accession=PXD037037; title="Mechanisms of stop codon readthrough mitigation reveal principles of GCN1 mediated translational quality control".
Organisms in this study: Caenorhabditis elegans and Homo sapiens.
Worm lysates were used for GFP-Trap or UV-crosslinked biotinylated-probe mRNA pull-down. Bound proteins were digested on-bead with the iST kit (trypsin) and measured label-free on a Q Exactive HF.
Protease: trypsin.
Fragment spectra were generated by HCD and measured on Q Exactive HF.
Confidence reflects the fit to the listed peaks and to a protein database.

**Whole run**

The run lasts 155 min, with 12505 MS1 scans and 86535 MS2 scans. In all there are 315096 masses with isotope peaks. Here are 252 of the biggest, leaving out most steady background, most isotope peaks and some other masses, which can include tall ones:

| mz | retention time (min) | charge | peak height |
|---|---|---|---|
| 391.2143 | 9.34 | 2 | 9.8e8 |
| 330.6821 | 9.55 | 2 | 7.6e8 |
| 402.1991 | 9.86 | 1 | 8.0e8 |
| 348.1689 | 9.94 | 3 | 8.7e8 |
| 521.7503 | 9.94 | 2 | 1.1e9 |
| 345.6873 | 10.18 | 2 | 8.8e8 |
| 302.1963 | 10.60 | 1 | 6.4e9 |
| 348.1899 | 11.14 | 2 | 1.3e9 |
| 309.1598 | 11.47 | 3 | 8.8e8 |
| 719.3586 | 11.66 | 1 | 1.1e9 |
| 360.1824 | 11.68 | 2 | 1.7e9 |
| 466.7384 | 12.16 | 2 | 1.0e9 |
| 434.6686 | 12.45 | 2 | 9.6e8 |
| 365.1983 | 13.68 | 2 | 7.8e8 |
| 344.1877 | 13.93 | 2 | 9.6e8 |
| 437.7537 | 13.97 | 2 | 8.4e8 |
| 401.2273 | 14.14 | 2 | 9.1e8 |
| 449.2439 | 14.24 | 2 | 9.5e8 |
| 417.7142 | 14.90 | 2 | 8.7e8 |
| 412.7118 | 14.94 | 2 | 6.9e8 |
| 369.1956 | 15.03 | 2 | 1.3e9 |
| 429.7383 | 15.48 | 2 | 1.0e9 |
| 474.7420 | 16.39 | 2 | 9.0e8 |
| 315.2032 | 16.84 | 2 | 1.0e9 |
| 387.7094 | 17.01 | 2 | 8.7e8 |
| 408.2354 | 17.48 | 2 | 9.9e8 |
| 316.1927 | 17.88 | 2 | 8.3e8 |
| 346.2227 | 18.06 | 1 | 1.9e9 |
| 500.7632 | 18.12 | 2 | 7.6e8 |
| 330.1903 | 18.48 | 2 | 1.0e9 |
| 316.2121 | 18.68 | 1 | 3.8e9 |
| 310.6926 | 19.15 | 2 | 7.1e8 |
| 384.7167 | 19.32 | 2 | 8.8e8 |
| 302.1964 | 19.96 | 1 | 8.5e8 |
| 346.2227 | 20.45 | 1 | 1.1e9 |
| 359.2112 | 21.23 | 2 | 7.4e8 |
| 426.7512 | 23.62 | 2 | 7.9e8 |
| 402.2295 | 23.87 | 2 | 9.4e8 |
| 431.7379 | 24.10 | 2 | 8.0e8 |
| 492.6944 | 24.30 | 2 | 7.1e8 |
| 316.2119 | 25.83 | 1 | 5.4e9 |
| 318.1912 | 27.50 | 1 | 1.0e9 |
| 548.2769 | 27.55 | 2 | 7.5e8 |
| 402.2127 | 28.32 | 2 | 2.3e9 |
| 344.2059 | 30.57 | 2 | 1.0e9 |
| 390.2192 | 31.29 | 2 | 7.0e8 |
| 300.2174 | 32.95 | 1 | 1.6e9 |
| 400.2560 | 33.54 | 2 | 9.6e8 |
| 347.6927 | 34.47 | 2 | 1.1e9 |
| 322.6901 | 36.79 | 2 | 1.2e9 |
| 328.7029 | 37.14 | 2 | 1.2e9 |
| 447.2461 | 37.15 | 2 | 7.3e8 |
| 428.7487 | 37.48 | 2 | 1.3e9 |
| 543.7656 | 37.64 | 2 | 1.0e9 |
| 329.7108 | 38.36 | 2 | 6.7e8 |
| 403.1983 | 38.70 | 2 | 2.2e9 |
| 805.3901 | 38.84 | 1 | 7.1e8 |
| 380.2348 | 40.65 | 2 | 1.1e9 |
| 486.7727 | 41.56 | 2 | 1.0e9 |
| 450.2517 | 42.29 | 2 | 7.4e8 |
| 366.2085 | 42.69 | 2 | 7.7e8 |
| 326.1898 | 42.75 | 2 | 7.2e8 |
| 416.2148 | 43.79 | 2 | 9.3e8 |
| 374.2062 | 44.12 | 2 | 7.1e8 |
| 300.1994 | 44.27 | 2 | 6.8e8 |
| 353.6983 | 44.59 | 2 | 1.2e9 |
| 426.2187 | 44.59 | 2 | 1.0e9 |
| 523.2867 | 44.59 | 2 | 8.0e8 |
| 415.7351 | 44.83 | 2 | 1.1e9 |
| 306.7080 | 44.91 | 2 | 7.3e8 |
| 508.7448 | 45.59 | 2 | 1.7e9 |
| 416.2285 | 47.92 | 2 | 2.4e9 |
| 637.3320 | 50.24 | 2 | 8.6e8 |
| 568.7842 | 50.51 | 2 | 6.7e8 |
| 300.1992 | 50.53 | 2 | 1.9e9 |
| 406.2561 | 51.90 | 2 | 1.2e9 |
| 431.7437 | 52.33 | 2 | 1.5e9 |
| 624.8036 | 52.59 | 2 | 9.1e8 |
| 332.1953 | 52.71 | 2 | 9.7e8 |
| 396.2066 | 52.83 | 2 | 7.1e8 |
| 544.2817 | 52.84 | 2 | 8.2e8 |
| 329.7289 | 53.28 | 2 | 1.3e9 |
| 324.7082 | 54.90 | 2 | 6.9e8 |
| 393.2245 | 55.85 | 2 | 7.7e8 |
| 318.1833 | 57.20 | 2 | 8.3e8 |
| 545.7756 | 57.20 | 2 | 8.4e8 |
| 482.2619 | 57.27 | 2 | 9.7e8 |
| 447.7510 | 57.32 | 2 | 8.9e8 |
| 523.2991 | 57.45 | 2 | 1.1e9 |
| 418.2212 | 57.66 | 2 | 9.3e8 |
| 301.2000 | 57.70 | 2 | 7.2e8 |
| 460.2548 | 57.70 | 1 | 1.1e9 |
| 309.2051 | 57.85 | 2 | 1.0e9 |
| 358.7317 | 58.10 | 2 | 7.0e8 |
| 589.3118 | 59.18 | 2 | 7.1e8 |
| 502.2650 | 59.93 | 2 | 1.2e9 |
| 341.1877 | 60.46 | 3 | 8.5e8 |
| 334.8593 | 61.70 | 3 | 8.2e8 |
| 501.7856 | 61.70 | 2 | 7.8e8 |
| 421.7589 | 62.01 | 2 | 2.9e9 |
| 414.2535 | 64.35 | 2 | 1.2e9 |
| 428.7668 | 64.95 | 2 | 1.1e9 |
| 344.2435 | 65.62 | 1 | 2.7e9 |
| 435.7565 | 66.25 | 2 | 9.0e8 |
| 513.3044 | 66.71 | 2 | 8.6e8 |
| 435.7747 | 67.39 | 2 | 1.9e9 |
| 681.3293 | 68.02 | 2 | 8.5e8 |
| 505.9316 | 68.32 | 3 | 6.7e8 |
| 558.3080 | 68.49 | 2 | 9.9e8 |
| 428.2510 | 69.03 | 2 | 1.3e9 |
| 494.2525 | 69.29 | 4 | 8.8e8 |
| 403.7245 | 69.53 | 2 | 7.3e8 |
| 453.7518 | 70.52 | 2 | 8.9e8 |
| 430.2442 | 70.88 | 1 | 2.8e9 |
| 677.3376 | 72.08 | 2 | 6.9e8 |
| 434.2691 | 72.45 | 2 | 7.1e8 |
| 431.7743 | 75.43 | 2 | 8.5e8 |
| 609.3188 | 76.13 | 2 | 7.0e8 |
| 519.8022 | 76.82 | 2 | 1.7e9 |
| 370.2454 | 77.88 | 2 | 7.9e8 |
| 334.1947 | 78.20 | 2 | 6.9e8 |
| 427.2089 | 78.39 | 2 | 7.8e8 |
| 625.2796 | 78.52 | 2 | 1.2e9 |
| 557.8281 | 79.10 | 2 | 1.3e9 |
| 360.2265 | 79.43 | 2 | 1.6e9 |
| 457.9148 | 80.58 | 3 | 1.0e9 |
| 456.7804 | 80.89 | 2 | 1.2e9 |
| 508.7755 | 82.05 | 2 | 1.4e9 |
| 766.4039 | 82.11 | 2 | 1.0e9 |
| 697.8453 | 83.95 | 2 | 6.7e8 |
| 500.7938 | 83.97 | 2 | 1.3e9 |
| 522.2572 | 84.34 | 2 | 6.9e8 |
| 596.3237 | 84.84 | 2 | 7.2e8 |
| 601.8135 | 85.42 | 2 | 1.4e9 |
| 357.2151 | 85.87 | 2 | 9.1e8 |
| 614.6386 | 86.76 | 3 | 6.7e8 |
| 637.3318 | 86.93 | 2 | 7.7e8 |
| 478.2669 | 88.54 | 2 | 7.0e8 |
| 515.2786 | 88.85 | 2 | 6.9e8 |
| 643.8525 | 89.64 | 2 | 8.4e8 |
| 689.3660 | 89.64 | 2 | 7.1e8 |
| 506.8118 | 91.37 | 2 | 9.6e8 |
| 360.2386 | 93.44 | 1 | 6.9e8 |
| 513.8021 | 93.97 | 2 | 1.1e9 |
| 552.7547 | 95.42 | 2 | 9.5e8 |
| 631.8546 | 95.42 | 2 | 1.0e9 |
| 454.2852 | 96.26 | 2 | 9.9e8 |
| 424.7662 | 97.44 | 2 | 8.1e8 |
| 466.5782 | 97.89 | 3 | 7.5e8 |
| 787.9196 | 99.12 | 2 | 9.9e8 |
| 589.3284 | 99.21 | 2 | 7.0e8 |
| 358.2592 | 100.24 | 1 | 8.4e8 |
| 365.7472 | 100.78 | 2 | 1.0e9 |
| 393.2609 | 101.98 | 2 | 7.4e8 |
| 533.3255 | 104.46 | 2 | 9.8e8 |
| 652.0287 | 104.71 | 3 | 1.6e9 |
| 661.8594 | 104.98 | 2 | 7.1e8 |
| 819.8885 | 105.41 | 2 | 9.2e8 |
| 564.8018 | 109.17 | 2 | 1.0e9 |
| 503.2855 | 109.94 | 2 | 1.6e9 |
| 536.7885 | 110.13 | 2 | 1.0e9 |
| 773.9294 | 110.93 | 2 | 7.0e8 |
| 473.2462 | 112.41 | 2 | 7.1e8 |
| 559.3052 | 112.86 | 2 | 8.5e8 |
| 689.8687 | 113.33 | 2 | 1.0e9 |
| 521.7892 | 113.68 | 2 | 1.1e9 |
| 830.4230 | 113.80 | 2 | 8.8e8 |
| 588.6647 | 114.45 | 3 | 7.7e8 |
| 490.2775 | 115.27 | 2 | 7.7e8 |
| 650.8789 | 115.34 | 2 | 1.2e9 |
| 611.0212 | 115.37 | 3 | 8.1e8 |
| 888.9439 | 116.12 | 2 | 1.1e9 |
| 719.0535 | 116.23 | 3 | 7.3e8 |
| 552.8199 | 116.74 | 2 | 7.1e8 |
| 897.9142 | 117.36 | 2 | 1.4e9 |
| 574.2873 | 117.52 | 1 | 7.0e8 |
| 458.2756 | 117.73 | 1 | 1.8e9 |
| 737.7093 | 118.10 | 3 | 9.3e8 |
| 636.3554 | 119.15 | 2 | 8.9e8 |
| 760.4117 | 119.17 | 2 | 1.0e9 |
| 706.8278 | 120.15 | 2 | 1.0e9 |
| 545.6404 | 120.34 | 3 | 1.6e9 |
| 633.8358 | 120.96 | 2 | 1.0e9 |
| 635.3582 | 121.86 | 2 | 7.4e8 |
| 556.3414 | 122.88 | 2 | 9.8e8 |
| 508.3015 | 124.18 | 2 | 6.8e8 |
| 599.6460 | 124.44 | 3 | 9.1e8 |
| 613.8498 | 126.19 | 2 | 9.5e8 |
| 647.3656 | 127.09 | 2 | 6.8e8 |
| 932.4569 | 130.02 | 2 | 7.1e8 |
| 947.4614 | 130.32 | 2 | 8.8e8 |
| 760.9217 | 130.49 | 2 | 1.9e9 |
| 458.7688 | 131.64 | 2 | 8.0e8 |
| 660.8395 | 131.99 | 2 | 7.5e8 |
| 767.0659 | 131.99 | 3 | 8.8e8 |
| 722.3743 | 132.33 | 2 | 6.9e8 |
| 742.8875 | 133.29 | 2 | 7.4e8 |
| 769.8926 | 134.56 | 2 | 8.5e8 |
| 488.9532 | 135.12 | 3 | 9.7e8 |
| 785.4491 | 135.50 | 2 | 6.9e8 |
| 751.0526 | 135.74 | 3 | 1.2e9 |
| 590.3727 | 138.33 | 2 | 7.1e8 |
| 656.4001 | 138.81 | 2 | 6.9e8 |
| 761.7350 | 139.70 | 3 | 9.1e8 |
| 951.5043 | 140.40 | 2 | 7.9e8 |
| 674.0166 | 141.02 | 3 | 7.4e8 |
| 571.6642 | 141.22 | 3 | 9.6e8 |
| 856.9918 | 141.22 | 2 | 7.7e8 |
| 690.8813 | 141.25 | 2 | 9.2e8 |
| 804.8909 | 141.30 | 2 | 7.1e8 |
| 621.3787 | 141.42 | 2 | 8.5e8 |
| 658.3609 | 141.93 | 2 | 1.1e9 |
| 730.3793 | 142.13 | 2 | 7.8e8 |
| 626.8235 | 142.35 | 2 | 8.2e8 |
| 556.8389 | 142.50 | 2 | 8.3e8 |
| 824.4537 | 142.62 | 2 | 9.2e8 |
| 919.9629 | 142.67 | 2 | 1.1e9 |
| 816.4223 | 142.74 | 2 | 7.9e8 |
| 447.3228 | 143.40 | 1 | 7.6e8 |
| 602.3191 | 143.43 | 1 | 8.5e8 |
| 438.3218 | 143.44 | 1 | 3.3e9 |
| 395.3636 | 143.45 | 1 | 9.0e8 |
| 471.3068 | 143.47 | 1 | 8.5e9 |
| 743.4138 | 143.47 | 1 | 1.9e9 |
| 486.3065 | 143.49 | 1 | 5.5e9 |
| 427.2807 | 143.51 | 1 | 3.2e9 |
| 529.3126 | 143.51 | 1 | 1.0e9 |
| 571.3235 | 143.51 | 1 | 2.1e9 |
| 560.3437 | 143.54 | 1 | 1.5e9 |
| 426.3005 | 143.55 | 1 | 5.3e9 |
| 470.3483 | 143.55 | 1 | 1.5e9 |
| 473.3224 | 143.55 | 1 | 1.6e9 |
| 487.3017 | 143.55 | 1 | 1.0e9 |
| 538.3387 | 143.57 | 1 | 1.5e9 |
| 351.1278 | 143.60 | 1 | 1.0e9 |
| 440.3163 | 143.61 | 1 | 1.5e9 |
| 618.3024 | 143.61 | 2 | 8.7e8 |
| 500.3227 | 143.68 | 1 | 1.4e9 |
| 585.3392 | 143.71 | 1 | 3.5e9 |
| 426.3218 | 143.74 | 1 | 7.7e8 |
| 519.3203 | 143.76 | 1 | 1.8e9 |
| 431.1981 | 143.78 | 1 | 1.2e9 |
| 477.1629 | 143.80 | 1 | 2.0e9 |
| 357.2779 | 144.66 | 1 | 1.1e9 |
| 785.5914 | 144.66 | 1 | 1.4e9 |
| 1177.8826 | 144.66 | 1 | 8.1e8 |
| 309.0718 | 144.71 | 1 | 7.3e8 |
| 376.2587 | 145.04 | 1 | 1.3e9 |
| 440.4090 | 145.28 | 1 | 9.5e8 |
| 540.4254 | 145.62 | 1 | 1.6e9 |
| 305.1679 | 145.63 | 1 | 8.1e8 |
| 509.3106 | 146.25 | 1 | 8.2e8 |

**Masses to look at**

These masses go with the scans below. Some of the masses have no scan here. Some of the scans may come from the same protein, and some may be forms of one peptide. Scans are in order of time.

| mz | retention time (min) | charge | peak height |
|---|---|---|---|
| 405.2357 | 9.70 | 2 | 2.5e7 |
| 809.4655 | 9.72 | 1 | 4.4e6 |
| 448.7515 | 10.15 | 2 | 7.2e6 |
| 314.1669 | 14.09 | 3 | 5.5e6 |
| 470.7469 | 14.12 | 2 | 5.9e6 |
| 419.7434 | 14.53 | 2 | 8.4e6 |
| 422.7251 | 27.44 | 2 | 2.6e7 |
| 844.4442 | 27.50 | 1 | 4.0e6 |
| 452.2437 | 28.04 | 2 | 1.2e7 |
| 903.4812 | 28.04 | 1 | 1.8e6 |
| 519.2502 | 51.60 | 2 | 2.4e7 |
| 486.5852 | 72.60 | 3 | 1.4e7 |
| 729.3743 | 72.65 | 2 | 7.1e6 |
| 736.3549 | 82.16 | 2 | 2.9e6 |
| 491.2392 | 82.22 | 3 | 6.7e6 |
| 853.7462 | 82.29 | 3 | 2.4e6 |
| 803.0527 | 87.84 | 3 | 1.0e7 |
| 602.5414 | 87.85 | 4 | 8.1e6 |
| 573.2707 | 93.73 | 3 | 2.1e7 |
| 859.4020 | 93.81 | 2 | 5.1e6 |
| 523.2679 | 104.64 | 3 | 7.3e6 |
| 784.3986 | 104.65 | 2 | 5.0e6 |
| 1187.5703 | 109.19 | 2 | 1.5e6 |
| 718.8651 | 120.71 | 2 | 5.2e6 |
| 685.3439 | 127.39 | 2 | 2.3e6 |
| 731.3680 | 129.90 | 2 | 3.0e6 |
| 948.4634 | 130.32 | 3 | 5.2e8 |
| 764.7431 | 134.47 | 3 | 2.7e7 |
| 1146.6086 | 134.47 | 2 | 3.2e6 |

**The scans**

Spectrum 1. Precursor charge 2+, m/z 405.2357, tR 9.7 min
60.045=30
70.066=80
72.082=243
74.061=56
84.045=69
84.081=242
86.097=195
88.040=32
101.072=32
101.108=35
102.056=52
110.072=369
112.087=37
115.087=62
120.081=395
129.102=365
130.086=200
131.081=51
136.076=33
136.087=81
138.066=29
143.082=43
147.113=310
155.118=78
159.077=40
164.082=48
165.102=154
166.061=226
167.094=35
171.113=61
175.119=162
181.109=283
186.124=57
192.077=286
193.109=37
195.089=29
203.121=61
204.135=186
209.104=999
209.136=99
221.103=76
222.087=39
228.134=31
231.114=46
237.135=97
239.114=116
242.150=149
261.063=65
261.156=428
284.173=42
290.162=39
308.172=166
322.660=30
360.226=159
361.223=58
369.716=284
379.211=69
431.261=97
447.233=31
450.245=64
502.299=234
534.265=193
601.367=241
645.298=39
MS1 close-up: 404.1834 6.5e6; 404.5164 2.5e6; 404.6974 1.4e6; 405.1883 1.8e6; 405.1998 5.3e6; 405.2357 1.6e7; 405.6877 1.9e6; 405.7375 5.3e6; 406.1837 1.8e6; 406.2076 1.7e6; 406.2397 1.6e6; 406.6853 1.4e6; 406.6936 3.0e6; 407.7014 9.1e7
Top candidate: AHVAAVGGK
Probability: 0.99
Other candidates: none close
Source protein: Probable glutamine--tRNA ligase (qars-1, O62431)
Assigned peaks: y1 147.11; y2 204.14; y3 261.16; y4 360.23; y5 431.26; y6 502.30; y7 601.37; y8 2+ 369.72; b2 209.10; b3 308.17; b4 379.21; b5 450.25; y1-H2O 129.10; y1-NH3 130.09; y2-H2O 186.12; b3-H2O 290.16; a2 181.11; internal AA-CO 115.09; internal AA 143.08; internal VA 171.11; internal AVG 228.13; internal HV 237.14; internal VAA 242.15; imm V 72.08; imm K-NH3 84.08; imm K 101.11; imm H 110.07

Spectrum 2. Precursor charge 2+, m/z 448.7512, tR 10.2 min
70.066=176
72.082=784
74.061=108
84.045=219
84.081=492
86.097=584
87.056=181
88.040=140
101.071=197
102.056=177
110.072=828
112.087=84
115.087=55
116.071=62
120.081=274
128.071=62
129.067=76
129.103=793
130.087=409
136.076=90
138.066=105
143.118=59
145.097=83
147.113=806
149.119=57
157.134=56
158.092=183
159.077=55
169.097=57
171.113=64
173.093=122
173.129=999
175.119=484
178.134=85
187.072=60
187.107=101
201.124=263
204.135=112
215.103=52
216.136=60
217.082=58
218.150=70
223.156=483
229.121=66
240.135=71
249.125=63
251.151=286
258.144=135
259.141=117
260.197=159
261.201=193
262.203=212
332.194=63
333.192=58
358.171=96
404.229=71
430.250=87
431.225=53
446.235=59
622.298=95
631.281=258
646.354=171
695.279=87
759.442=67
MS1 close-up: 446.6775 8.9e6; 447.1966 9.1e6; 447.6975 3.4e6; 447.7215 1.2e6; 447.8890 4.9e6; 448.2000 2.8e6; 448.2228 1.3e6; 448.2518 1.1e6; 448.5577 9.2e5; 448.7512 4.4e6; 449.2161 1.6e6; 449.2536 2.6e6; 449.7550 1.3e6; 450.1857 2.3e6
Top candidate: HITVNGQK
Probability: 0.99
Other candidates: none close
Source protein: Putative metallophosphoesterase F40B5.2 (F40B5.2, Q09320)
Assigned peaks: y1 147.11; y3 332.19; y4 446.24; y6 646.35; y7 759.44; b2 251.15; y1-H2O 129.10; y1-NH3 130.09; y2-NH3 258.14; a2 223.16; imm V 72.08; imm T 74.06; imm Q-NH3 84.05; imm K-NH3 84.08; imm L/I 86.10; imm N 87.06; imm Q 101.07; imm H 110.07

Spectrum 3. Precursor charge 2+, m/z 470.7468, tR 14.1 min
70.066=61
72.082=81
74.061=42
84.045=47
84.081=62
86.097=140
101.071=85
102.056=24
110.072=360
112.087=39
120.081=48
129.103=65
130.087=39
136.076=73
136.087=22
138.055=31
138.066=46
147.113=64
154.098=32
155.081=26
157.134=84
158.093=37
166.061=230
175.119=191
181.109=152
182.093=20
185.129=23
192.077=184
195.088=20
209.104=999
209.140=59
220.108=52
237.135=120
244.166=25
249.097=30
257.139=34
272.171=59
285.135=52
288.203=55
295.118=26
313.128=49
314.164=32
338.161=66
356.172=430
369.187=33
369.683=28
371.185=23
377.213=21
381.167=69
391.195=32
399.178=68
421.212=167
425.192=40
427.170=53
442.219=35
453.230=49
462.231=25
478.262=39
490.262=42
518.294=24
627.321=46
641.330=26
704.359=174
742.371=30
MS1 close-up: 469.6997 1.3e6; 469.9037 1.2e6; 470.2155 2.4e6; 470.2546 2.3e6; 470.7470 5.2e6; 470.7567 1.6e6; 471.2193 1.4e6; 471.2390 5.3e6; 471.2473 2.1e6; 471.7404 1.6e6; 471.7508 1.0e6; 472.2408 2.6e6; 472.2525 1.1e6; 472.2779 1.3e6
Top candidate: VHGETELR
Probability: 0.95
Other candidates: none close
Source protein: LITAF domain-containing protein (CELE_Y87G2A.19, Q56VY4)
Assigned peaks: y1 175.12; y2 288.20; y4 518.29; y6 704.36; y7 2+ 421.21; b2 237.14; y1-NH3 158.09; a2 209.14; precursor-NH3 2+ 462.23; imm V 72.08; imm T 74.06; imm E-H2O 84.05; imm L/I 86.10; imm E 102.06; imm H 110.07; imm R-NH3 112.09

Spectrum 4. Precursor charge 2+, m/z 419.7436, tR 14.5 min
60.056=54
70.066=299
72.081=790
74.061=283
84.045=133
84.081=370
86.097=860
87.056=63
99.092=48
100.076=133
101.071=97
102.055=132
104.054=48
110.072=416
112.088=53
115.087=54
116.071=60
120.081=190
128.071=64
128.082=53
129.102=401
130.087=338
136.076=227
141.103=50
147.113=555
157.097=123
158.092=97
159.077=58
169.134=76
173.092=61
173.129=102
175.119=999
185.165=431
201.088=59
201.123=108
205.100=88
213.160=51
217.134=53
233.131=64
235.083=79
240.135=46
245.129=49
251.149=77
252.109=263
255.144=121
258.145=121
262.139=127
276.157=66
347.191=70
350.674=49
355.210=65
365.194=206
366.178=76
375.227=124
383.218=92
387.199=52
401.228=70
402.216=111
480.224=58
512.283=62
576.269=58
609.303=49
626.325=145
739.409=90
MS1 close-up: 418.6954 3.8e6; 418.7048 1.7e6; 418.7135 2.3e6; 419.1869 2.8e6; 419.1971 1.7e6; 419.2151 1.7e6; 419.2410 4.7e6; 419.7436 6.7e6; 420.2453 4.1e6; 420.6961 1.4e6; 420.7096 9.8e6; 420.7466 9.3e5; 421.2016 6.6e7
Top candidate: VINHLDK
Probability: 0.99
Other candidates: none close
Source protein: Prostaglandin E synthase 2 (pges-2, Q21925)
Assigned peaks: y1 147.11; y2 262.14; y3 375.23; y4 512.28; y5 626.33; y6 739.41; b2 213.16; y1-H2O 129.10; y1-NH3 130.09; y5-NH3 609.30; a2 185.17; internal INH 365.19; internal HLD 366.18; internal NHLD 480.22; imm V 72.08; imm K-NH3 84.08; imm L/I 86.10; imm N 87.06; imm H 110.07

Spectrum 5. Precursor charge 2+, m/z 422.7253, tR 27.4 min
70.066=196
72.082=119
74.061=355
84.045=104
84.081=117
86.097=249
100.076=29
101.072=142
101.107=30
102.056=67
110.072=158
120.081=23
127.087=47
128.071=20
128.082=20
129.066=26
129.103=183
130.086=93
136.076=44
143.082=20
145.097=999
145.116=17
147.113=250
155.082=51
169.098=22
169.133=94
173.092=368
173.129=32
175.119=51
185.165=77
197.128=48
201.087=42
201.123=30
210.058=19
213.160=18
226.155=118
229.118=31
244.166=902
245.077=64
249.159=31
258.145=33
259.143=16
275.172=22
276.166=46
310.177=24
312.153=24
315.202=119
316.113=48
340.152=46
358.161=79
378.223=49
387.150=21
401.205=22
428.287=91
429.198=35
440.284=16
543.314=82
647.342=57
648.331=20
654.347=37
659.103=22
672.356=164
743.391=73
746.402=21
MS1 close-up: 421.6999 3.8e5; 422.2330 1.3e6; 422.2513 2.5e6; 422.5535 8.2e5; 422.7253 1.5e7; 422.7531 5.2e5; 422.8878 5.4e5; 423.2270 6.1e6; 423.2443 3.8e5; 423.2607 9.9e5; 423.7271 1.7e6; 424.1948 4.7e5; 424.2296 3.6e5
Top candidate: TAEDLAPK
Probability: 0.99
Other candidates: none close
Source protein: Probable glutamine--tRNA ligase (qars-1, O62431) (or a close relative)
Assigned peaks: y1 147.11; y2 244.17; y3 315.20; y4 428.29; y5 543.31; y6 672.36; y7 743.39; b2 173.09; y1-H2O 129.10; y1-NH3 130.09; y2-H2O 226.16; y6-H2O 654.35; b2-H2O 155.08; a1 74.06; a2 145.10; internal AP 169.10; internal AE 201.09; internal DL-CO 201.12; internal DL 229.12; internal ED 245.08; internal AED 316.11; internal EDL-H2O 340.15; internal EDL 358.16; internal AEDL 429.20; imm P 70.07; imm E-H2O 84.05; imm K-NH3 84.08; imm L/I 86.10; imm K 101.11; imm E 102.06

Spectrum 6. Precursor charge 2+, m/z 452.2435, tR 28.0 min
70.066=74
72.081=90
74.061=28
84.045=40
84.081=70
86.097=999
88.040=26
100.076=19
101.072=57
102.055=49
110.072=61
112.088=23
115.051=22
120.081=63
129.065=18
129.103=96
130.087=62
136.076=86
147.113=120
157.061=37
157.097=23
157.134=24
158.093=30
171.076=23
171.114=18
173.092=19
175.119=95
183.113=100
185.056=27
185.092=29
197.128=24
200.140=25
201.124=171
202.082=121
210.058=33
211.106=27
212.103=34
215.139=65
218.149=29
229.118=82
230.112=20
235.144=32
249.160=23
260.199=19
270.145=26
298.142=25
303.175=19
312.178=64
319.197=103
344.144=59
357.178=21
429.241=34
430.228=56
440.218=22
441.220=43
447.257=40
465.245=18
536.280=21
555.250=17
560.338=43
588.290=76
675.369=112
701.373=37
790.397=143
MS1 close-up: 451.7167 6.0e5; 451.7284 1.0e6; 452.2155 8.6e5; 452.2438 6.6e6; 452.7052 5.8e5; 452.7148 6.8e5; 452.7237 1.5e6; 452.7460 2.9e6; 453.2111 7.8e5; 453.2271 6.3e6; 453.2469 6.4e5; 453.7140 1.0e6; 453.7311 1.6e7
Top candidate: LDDIQTAK
Probability: 0.99
Other candidates: none close
Source protein: Prostaglandin E synthase 2 (pges-2, Q21925)
Assigned peaks: y1 147.11; y2 218.15; y3 319.20; y4 447.26; y5 560.34; y6 675.37; y7 790.40; b2 229.12; b3 344.14; y1-H2O 129.10; y1-NH3 130.09; y2-H2O 200.14; y4-H2O 429.24; y4-NH3 430.23; b2-H2O 211.11; a2 201.12; internal TA 173.09; internal QT-H2O 212.10; internal QT 230.11; internal DIQ 357.18; imm T 74.06; imm Q-NH3 84.05; imm K-NH3 84.08; imm L/I 86.10; imm D 88.04; imm Q 101.07

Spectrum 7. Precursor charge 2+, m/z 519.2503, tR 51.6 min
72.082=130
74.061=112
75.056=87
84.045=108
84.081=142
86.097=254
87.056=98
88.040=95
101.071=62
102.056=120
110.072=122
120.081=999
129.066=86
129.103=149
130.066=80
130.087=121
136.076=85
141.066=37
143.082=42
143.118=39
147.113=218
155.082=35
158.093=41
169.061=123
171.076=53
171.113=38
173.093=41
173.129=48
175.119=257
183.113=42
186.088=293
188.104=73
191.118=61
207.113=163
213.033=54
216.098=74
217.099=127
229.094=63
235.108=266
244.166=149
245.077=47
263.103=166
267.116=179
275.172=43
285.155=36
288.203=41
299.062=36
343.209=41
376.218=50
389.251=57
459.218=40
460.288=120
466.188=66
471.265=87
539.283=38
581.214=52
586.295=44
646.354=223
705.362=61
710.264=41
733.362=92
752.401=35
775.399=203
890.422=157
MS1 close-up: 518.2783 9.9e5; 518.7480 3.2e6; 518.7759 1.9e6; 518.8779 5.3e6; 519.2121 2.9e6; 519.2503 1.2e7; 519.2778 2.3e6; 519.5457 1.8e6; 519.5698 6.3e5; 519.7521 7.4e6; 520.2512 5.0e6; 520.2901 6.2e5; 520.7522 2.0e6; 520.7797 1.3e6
Top candidate: FDEGEATLR
Probability: 0.99
Other candidates: none close
Source protein: Probable glutamine--tRNA ligase (qars-1, O62431)
Assigned peaks: y1 175.12; y2 288.20; y3 389.25; y4 460.29; y6 646.35; y7 775.40; y8 890.42; b2 263.10; y1-NH3 158.09; a2 235.11; imm T 74.06; imm E-H2O 84.05; imm L/I 86.10; imm D 88.04; imm E 102.06; imm F 120.08

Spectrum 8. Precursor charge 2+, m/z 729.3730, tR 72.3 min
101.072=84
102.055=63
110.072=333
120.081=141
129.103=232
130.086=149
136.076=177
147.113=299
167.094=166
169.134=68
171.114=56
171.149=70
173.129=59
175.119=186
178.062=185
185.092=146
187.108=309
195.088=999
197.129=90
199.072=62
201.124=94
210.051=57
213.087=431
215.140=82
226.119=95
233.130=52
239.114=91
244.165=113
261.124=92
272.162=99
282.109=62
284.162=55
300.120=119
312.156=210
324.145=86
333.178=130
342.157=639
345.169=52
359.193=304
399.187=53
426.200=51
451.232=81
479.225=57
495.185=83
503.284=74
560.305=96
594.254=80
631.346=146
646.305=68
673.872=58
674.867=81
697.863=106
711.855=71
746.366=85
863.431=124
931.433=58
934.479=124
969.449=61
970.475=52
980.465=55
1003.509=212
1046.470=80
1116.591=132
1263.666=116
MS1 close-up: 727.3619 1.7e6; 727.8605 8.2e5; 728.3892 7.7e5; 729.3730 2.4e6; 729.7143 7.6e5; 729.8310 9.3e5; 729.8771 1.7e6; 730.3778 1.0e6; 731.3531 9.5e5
Top candidate: GHFIGTVDAGGIGEK
Probability: 0.99
Other candidates: none close
Source protein: Na(+)/H(+) exchange regulatory cofactor-like protein nrfl-1 (nrfl-1, G5EDM4)
Assigned peaks: y1 147.11; y3 333.18; y5 503.28; y6 560.31; y7 631.35; y8 746.37; y11 1003.51; y12 1116.59; y13 1263.67; b2 195.09; b3 342.16; y1-H2O 129.10; y1-NH3 130.09; b3-H2O 324.15; a2 167.09; internal IG 171.11; internal TV-CO 173.13; internal TV 201.12; internal IGT 272.16; imm E 102.06; imm H 110.07; imm F 120.08

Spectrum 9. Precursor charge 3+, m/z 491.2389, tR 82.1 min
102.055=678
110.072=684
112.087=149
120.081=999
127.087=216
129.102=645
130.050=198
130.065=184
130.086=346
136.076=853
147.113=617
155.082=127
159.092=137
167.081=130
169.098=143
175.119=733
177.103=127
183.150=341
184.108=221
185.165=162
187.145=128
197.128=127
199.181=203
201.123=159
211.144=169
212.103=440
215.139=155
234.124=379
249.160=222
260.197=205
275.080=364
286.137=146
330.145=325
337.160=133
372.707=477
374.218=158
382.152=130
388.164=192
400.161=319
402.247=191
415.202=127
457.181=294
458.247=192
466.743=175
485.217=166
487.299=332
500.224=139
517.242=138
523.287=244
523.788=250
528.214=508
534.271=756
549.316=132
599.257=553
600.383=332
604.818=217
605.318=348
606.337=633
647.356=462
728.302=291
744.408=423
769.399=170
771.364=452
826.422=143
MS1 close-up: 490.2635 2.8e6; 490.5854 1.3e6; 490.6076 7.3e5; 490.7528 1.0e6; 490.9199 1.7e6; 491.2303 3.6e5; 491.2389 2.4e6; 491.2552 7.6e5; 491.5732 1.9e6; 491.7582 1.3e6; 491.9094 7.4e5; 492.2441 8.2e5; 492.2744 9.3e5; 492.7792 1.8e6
Top candidate: DFHGAAEPLC(+57.02)NLK
Probability: 0.99
Other candidates: none close
Source protein: Putative metallophosphoesterase F40B5.2 (F40B5.2, Q09320)
Assigned peaks: y1 147.11; y2 260.20; y4 534.27; y5 647.36; y6 744.41; y6 2+ 372.71; b3 400.16; b4 457.18; b6 599.26; b7 728.30; y1-H2O 129.10; y1-NH3 130.09; y4-NH3 517.24; b3-H2O 382.15; internal HGAA 337.16; internal LC(+57.02)N 388.16; internal PLC(+57.02)N 485.22; imm E 102.06; imm H 110.07; imm F 120.08

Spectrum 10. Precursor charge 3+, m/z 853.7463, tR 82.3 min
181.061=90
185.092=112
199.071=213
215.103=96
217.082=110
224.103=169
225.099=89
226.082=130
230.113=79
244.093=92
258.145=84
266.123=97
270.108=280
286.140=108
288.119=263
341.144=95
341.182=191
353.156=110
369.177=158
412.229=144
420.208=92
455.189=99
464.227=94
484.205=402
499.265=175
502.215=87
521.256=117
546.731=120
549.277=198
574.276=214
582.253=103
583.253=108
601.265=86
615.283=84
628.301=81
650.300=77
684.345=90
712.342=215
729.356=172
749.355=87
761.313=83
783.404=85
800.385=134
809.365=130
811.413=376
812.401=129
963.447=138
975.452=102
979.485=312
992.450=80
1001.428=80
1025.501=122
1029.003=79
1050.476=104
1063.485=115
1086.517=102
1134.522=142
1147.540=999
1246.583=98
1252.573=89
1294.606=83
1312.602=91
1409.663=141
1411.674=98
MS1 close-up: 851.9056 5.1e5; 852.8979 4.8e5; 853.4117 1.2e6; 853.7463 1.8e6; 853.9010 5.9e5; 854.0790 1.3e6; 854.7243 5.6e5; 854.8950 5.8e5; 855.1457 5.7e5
Top candidate: ESAVDVPVSHQYVPSYATESHQK isolated at M+1
Probability: 0.99
Other candidates: none close
Source protein: Na(+)/H(+) exchange regulatory cofactor-like protein nrfl-1 (nrfl-1, G5EDM4)
Assigned peaks: y3 412.23; y4 499.27; y5 628.30; y6 729.36; y7 800.39; y8 963.45; y9 1050.48; y10 1147.54; y10 2+ 574.28; y11 1246.58; y12 1409.66; y17 2+ 979.49; y18 2+ 1029.00; y19 2+ 1086.52; b2 217.08; b3 288.12; b5 502.22; b12 1312.60; b13 1411.67; y2-NH3 258.15; y11-NH3 2+ 615.28; b2-H2O 199.07; b3-H2O 270.11; b4-H2O 369.18; b5-H2O 484.21; b12-H2O 1294.61; internal PS 185.09; internal VD 215.10; internal SH 225.10; internal HQ 266.12; internal AVD 286.14; internal SHQ 353.16; internal TESH 455.19; internal PVSHQ 549.28; internal PVSHQY 712.34

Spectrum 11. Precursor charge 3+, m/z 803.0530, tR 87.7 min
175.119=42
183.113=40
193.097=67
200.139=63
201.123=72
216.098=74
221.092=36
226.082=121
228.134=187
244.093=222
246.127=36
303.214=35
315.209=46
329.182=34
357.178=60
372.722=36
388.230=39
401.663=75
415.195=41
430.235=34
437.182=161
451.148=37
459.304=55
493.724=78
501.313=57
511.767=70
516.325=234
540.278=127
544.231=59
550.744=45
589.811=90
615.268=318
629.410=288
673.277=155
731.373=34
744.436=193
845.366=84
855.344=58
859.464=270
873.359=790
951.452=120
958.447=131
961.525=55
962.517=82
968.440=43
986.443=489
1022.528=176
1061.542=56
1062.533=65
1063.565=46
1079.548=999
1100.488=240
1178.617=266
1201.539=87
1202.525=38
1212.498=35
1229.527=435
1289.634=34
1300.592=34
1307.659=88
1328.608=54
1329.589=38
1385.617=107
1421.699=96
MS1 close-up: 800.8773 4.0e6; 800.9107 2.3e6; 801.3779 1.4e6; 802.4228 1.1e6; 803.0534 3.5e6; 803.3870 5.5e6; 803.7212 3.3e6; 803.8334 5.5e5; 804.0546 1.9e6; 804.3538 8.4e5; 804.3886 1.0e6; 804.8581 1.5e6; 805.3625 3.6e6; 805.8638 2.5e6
Top candidate: REEEEEALNEVGYDDLGGVRK
Probability: 0.99
Other candidates: none close
Source protein: Transitional endoplasmic reticulum ATPase homolog 2 (cdc-48.2, P54812)
Assigned peaks: y2 303.21; y4 459.30; y5 516.33; y6 629.41; y6 2+ 315.21; y7 744.44; y7 2+ 372.72; y8 859.46; y8 2+ 430.24; y9 1022.53; y9 2+ 511.77; y10 1079.55; y10 2+ 540.28; y11 1178.62; y11 2+ 589.81; y12 1307.66; y13 1421.70; b3 415.20; b4 544.23; b5 673.28; b6 2+ 401.66; b7 873.36; b7 2+ 437.18; b8 986.44; b8 2+ 493.72; b9 1100.49; b9 2+ 550.74; b10 1229.53; b10 2+ 615.27; b11 1328.61; b12 1385.62; y10-H2O 1061.54; b7-H2O 855.34; b8-H2O 968.44; b10-NH3 1212.50; a7 845.37; a8 958.45; a10 1201.54; internal GY-CO 193.10; internal LN-CO 200.14; internal NE-CO 216.10; internal GY 221.09; internal NE-H2O 226.08; internal LN 228.13; internal NE 244.09; internal LNE 357.18; internal GYDD 451.15

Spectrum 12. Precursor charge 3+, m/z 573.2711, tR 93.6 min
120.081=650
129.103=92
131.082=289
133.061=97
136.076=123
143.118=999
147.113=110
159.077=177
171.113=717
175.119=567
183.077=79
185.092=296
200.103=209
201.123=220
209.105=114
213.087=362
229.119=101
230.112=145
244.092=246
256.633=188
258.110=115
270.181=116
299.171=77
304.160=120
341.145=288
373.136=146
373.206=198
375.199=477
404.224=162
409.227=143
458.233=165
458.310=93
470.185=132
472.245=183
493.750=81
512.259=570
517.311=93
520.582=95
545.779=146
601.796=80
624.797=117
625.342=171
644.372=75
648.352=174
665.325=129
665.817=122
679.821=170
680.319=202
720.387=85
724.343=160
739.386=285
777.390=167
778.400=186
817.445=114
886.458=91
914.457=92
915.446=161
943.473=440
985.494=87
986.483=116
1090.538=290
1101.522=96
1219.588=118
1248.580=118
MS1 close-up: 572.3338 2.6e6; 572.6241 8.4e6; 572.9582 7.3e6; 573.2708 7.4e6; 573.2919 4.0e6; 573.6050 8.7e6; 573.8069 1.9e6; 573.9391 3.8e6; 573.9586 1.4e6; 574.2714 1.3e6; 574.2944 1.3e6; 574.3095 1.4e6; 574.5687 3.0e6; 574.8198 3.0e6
Top candidate: GTPDQEFGFNLHAER
Probability: 0.99
Other candidates: none close
Source protein: Na(+)/H(+) exchange regulatory cofactor-like protein nrfl-1 (nrfl-1, G5EDM4)
Assigned peaks: y1 175.12; y2 304.16; y3 375.20; y4 512.26; y4 2+ 256.63; y5 625.34; y6 739.39; y7 886.46; y8 943.47; y8 2+ 472.25; y9 1090.54; y9 2+ 545.78; y10 1219.59; y13 3+ 520.58; b2 159.08; y11-H2O 2+ 665.33; y11-NH3 2+ 665.82; a2 131.08; internal PDQ 341.15; internal DQE 373.14; imm F 120.08
Probable co-eluting peptide: AVVAQFDAHEMITQR/3 at m/z 572.62, with b2 171.11; b3 270.18; y3 404.22; y4 517.31; y5 648.35; y6 777.39; y7 914.46; y8 985.49

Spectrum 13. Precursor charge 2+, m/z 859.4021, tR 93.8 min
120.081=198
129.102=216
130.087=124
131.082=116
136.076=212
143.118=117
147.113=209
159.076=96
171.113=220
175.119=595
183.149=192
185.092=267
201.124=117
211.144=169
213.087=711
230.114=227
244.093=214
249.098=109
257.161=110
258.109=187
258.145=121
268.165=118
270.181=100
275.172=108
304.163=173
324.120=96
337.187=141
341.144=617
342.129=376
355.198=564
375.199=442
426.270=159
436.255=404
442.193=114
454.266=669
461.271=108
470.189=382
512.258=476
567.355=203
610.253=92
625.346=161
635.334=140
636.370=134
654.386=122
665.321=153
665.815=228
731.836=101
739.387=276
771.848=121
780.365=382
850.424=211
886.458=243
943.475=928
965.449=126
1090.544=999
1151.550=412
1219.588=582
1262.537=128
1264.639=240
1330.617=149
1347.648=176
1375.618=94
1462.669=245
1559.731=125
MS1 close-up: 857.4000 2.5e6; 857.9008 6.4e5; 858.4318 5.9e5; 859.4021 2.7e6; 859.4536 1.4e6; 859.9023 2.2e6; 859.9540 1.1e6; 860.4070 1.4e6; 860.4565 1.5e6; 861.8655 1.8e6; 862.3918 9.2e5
The same neutral mass as scan 12, at another charge and at about the same time. Recurring here: that scan's y3, y4, y5, y6, y7, y8, y9 and y10.
Top candidate: GTPDQEFGFNLHAER
Probability: 0.99
Other candidates: none close
Source protein: Na(+)/H(+) exchange regulatory cofactor-like protein nrfl-1 (nrfl-1, G5EDM4)
Assigned peaks: y1 175.12; y2 304.16; y3 375.20; y4 512.26; y5 625.35; y6 739.39; y7 886.46; y8 943.48; y9 1090.54; y10 1219.59; y11 1347.65; y12 1462.67; y12 2+ 731.84; y13 1559.73; y13 2+ 780.37; b2 159.08; y11-NH3 1330.62; y11-H2O 2+ 665.32; y11-NH3 2+ 665.82; y13-NH3 2+ 771.85; b6-H2O 610.25; a2 131.08; internal PD-CO 185.09; internal PD 213.09; internal QE-CO 230.11; internal DQ 244.09; internal QE 258.11; internal PDQ 341.14; internal TPDQ 442.19; internal PDQE 470.19; imm F 120.08

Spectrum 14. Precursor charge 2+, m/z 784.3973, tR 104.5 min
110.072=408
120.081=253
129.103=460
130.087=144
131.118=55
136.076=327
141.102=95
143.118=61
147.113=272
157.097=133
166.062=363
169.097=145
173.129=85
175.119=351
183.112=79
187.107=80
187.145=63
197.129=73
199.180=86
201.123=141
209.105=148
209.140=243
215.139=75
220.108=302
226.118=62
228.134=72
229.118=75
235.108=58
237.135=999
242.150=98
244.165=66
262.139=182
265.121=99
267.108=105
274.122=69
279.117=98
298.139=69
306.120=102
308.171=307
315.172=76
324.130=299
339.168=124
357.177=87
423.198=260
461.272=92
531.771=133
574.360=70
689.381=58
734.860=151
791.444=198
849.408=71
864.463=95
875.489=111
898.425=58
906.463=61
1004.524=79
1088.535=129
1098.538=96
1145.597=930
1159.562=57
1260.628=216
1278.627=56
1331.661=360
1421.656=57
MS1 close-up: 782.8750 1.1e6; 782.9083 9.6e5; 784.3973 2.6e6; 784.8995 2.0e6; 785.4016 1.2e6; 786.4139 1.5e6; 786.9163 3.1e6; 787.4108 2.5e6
Top candidate: VHADPAADFQILDR
Probability: 0.99
Other candidates: none close
Source protein: 5'-3' exoribonuclease 1 (xrn-1, Q9BHK7)
Assigned peaks: y1 175.12; y6 791.44; y7 906.46; y10 1145.60; y11 1260.63; y12 1331.66; y13 2+ 734.86; b2 237.14; b3 308.17; b4 423.20; a2 209.14; internal PA-CO 141.10; internal PA 169.10; internal LD-CO 201.12; internal HA 209.11; internal LD 229.12; internal QI 242.15; internal HAD 324.13; imm H 110.07; imm F 120.08

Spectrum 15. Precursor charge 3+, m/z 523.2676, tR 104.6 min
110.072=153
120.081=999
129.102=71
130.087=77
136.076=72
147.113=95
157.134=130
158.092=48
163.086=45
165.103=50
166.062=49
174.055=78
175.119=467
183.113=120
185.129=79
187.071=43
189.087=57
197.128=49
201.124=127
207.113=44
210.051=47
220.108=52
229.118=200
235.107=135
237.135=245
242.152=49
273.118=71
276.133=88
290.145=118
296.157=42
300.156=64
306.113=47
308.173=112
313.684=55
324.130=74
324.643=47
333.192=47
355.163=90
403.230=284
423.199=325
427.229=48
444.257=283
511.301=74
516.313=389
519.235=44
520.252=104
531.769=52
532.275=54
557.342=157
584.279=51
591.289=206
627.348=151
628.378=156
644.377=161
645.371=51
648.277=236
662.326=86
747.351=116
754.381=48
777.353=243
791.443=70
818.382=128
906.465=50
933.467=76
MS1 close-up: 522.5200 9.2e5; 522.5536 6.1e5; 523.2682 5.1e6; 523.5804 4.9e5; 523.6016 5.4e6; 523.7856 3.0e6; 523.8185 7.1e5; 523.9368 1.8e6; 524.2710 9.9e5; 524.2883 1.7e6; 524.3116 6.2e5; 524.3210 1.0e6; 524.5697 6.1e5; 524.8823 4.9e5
Same neutral mass as scan 14, at another charge and at about the same time. The peaks in common include scan 14's b2, b3, b4, y1, y6 and y7.
Top candidate: VHADPAADFQILDR
Probability: 0.99
Other candidates: none close
Source protein: 5'-3' exoribonuclease 1 (xrn-1, Q9BHK7)
Assigned peaks: y1 175.12; y2 290.15; y3 403.23; y4 516.31; y5 644.38; y6 791.44; y7 906.47; b2 237.14; b3 308.17; b4 423.20; b5 520.25; b6 591.29; b7 662.33; b8 777.35; y1-NH3 158.09; y2-NH3 273.12; y5-NH3 627.35; y5-H2O 2+ 313.68; internal AD 187.07; internal LD-CO 201.12; internal LD 229.12; internal QI 242.15; internal FQ 276.13; internal HAD 324.13; internal ADPA 355.16; imm H 110.07; imm F 120.08

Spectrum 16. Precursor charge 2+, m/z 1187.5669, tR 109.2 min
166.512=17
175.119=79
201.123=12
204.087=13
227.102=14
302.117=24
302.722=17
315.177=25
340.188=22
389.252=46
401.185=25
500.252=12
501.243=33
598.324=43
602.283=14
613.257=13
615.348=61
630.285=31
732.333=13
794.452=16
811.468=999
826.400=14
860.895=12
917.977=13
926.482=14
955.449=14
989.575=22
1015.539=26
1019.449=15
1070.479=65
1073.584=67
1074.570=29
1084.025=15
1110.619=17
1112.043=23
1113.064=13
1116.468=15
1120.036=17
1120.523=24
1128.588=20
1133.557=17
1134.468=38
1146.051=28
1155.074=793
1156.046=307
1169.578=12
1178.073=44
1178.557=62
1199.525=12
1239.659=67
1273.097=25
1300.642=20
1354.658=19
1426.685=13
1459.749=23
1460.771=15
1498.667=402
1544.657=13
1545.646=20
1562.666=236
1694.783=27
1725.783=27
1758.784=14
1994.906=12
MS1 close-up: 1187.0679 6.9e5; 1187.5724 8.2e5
Top candidate: SARGEELM(+15.99)EDELADPVPEITR isolated at M+1
Probability: 0.99
Other candidates: none close
Source protein: Transitional endoplasmic reticulum ATPase homolog 2 (cdc-48.2, P54812)
Assigned peaks: y1 175.12; y3 389.25; y5 615.35; y7 811.47; y10 1110.62; y11 1239.66; b3 315.18; b5 501.24; b6 630.29; b9 1019.45; b10 1134.47; b14 1562.67; b16 1758.78; y5-NH3 598.32; b6-NH3 613.26; b9-CH4SO 955.45; b10-CH4SO 1070.48; b10-H2O 1116.47; b11-CH4SO 1199.53; b14-CH4SO 1498.67; b14-H2O 1544.66; b14-NH3 1545.65; b16-CH4SO 1694.78; precursor-CH4SO 2+ 1155.07; precursor-H2O 2+ 1178.07; precursor-NH3 2+ 1178.56; internal PE 227.10; internal PEI 340.19

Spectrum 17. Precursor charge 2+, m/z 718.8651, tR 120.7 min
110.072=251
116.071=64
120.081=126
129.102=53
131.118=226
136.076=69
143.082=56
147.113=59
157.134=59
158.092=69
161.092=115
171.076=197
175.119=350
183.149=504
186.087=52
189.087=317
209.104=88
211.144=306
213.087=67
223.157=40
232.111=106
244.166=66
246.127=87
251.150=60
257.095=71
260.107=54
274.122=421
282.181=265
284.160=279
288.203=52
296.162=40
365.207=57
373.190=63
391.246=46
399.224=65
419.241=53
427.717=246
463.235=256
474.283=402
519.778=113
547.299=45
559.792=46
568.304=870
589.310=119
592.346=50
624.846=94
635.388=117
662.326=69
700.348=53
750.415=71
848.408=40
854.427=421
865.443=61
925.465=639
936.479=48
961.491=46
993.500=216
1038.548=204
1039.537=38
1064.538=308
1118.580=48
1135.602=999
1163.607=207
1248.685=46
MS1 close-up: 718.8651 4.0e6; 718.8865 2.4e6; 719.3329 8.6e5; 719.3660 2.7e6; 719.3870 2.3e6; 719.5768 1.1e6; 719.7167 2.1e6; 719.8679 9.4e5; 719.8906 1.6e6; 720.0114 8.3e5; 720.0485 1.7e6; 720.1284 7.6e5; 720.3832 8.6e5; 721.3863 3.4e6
Top candidate: LC(+57.02)VAGADDLYALR
Probability: 0.99
Other candidates: none close
Source protein: Putative metallophosphoesterase F40B5.2 (F40B5.2, Q09320)
Assigned peaks: y1 175.12; y2 288.20; y5 635.39; y6 750.42; y7 865.44; y8 936.48; y9 993.50; y10 1064.54; y11 1163.61; y12 2+ 662.33; b2 274.12; b3 373.19; y1-NH3 158.09; y7-NH3 848.41; a2 246.13; imm Y 136.08

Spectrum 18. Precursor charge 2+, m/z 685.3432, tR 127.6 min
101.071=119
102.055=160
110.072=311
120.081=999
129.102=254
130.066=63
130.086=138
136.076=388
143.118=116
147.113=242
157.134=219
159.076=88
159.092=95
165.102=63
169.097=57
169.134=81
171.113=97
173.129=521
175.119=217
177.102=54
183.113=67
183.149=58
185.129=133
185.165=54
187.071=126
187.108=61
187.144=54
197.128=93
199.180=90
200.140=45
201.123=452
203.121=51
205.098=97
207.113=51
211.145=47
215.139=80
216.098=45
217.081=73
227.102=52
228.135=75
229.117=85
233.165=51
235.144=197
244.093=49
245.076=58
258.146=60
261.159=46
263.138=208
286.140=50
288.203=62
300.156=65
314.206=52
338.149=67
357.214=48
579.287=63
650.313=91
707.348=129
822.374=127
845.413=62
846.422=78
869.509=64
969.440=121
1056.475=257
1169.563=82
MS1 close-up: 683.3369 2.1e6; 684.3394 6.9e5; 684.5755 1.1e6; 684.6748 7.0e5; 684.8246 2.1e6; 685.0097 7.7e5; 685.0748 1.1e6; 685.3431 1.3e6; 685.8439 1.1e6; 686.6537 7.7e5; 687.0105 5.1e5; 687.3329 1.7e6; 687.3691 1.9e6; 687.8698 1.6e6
Top candidate: SLLSFDQFQER
Probability: 0.99
Other candidates: none close
Source protein: Rab5 GDP/GTP exchange factor (rabx-5, A0A486WY48)
Assigned peaks: y1 175.12; y4 579.29; y5 707.35; y6 822.37; y7 969.44; y8 1056.48; y9 1169.56; b2 201.12; b3 314.21; b2-H2O 183.11; a2 173.13; imm Q 101.07; imm E 102.06; imm F 120.08

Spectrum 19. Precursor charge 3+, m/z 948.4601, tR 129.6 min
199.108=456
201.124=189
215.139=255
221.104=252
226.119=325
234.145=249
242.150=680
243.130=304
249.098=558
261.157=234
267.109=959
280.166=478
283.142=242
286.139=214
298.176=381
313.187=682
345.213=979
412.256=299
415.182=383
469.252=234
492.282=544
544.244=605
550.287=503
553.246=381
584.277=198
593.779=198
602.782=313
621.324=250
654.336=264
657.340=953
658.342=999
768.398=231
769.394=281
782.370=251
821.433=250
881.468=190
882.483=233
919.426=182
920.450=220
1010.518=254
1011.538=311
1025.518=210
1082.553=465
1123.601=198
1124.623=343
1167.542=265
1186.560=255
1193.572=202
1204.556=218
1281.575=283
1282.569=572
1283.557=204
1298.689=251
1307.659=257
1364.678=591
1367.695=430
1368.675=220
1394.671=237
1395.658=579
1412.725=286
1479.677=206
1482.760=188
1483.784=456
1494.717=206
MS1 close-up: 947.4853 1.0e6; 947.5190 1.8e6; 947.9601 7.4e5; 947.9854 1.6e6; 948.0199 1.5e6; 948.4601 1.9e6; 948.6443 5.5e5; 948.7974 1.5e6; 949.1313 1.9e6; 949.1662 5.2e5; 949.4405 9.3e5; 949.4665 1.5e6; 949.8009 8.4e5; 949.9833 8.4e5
Top candidate: EHSSVEIHGEVFQGPQGGFTVEFPTK
Probability: 0.99
Other candidates: none close
Source protein: Galectin (lec-11, Q94215)
Assigned peaks: y3 345.21; y4 492.28; y5 621.32; y7 821.43; y9 1025.52; y10 1082.55; y12 1307.66; y12 2+ 654.34; y13 1364.68; b2 267.11; b7 782.37; b8 919.43; b10 2+ 553.25; b11 1204.56; b11 2+ 602.78; b13 1479.68; y11-NH3 1193.57; b2-H2O 249.10; b10-H2O 2+ 544.24; b11-H2O 1186.56; b11-H2O 2+ 593.78; b22-H2O 2+ 1167.54; internal QGP 283.14; internal GEV 286.14
Probable co-eluting peptide: LEGDINELEIALDHANK/2 at m/z 947.49, with y2 261.16; b4 415.18; y4 469.25; y5 584.28; y7 768.40; y9 1010.52

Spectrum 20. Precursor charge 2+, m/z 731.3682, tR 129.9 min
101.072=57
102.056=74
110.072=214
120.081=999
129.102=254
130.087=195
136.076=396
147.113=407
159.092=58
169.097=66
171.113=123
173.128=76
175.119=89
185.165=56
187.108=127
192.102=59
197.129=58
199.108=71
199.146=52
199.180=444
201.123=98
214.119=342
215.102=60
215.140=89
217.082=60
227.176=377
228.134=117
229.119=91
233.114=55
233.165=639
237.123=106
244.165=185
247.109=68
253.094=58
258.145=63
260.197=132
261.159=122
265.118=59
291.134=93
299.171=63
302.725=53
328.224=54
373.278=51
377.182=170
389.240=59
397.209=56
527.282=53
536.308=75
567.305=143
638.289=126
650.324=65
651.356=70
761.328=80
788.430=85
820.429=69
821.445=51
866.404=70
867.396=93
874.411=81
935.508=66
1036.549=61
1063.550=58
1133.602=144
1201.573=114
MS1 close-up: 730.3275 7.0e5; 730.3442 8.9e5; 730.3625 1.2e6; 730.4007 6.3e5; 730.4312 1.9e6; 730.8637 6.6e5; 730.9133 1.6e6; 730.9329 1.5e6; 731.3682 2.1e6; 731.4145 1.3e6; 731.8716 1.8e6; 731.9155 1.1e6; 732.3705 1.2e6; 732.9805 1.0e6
Top candidate: FIDTTNSFFLEK
Probability: 0.90
Other candidates: none close
Source protein: Glycine N-acyltransferase-like protein (CELE_F43H9.4, Q95ZT6)
Assigned peaks: y1 147.11; y3 389.24; y4 536.31; y10 1201.57; b2 261.16; y1-H2O 129.10; y1-NH3 130.09; y2-H2O 258.15; a2 233.17; imm E 102.06; imm F 120.08
Probable co-eluting peptide: LLTPTFHYDILK/2 at m/z 730.91, with b2 227.18; y2 260.20; b3 328.22; y3 373.28; y6 788.43; y8 1036.55; y9 1133.60

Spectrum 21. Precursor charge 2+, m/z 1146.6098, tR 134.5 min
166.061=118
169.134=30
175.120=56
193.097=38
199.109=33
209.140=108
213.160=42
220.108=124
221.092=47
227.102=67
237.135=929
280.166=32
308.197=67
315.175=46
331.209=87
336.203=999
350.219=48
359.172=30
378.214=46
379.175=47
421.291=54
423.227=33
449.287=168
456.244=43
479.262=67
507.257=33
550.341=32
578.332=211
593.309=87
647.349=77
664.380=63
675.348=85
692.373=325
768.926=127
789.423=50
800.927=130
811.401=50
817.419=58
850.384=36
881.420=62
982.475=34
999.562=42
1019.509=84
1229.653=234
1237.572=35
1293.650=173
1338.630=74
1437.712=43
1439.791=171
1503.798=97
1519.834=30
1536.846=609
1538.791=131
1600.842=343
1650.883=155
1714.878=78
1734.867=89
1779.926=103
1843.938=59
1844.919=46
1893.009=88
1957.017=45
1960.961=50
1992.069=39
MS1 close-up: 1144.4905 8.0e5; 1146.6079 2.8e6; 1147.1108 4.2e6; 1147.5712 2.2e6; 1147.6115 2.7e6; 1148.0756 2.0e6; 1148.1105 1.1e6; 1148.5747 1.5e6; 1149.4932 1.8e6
Top candidate: VHVIENPPIPLTTPIYEGM(+15.99)R
Probability: 0.99
Other candidates: none close
Source protein: Galectin (lec-11, Q94215)
Assigned peaks: y1 175.12; y3 379.18; y7 881.42; y8 982.48; y11 1293.65; y13 1503.80; y14 1600.84; y14 2+ 800.93; y15 1714.88; y16 1843.94; y17 1957.02; b2 237.14; b3 336.20; b4 449.29; b5 578.33; b6 692.37; b7 789.42; b9 999.56; y3-CH4SO 315.18; y7-CH4SO 817.42; y11-CH4SO 1229.65; y13-CH4SO 1439.79; y14-CH4SO 1536.85; y14-CH4SO 2+ 768.93; y15-CH4SO 1650.88; y16-CH4SO 1779.93; y17-CH4SO 1893.01; b6-NH3 675.35; a2 209.14; a4 421.29; a6 664.38; internal TP 199.11; internal VI 213.16; internal PPI 308.20; internal HVI 350.22; internal VIEN 456.24; internal HVIE 479.26

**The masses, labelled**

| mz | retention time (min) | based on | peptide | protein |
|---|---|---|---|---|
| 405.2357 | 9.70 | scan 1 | AHVAAVGGK | qars-1 |
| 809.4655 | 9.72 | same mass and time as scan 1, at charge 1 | AHVAAVGGK | qars-1 |
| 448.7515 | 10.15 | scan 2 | HITVNGQK | F40B5.2 |
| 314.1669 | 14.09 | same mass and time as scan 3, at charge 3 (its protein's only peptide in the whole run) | VHGETELR | LITAF domain-containing protein (Q56VY4) (rests on one peptide) |
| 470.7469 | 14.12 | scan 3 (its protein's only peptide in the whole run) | VHGETELR | LITAF domain-containing protein (Q56VY4) (rests on one peptide) |
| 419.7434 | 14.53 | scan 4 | VINHLDK | pges-2 |
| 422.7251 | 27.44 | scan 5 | TAEDLAPK | qars-1 (or a close relative) |
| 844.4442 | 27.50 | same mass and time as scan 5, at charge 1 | TAEDLAPK | qars-1 (or a close relative) |
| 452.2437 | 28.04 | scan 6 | LDDIQTAK | pges-2 |
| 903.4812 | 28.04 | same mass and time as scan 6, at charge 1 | LDDIQTAK | pges-2 |
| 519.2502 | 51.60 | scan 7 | FDEGEATLR | qars-1 |
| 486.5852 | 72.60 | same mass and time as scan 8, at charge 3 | GHFIGTVDAGGIGEK | nrfl-1 |
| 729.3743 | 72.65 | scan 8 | GHFIGTVDAGGIGEK | nrfl-1 |
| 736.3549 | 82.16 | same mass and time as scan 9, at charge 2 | DFHGAAEPLC(+57.02)NLK | F40B5.2 |
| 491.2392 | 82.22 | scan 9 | DFHGAAEPLC(+57.02)NLK | F40B5.2 |
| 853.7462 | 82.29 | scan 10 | ESAVDVPVSHQYVPSYATESHQK isolated at M+1 | nrfl-1 |
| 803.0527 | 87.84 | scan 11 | REEEEEALNEVGYDDLGGVRK | cdc-48.2 |
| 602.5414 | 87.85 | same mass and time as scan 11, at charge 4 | REEEEEALNEVGYDDLGGVRK | cdc-48.2 |
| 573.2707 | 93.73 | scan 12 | GTPDQEFGFNLHAER | nrfl-1 |
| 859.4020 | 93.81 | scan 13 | GTPDQEFGFNLHAER | nrfl-1 |
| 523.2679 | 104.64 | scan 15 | VHADPAADFQILDR | xrn-1 |
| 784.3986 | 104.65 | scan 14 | VHADPAADFQILDR | xrn-1 |
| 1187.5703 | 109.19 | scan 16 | SARGEELM(+15.99)EDELADPVPEITR isolated at M+1 | cdc-48.2 |
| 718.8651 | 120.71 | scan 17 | LC(+57.02)VAGADDLYALR | F40B5.2 |
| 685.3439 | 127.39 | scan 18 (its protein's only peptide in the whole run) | SLLSFDQFQER | rabx-5 (rests on one peptide) |
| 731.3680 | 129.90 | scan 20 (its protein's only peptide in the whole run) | FIDTTNSFFLEK | Glycine N-acyltransferase-like protein (Q95ZT6) (rests on one peptide) |
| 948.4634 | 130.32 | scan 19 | EHSSVEIHGEVFQGPQGGFTVEFPTK | lec-11 |
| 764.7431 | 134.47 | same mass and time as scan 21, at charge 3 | VHVIENPPIPLTTPIYEGM(+15.99)R | lec-11 |
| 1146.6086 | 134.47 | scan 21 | VHVIENPPIPLTTPIYEGM(+15.99)R | lec-11 |

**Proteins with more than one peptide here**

- Scans 1, 5 and 7: 3 peptides of Probable glutamine--tRNA ligase (qars-1, O62431). These scans cover residues 178-185, 261-269 and 401-409 of its 786 residues. 1 of the peptides could also come from a close relative.
- Scans 2, 9 and 17: 3 peptides of Putative metallophosphoesterase F40B5.2 (F40B5.2, Q09320). These scans cover residues 296-308 and 348-368 of its 482 residues.
- Scans 4 and 6: 2 peptides of Prostaglandin E synthase 2 (pges-2, Q21925). These scans cover residues 24-31 and 55-61 of its 347 residues.
- Scans 8, 10, 12 and 13: 3 peptides of Na(+)/H(+) exchange regulatory cofactor-like protein nrfl-1 (nrfl-1, G5EDM4). These scans cover residues 149-163, 166-180 and 368-390 of its 467 residues.
- Scans 11 and 16: 2 peptides of Transitional endoplasmic reticulum ATPase homolog 2 (cdc-48.2, P54812). These scans cover residues 196-216 and 722-742 of its 810 residues.
- Scans 19 and 21: 2 peptides of Galectin (lec-11, Q94215). These scans cover residues 2-47 of its 232 residues.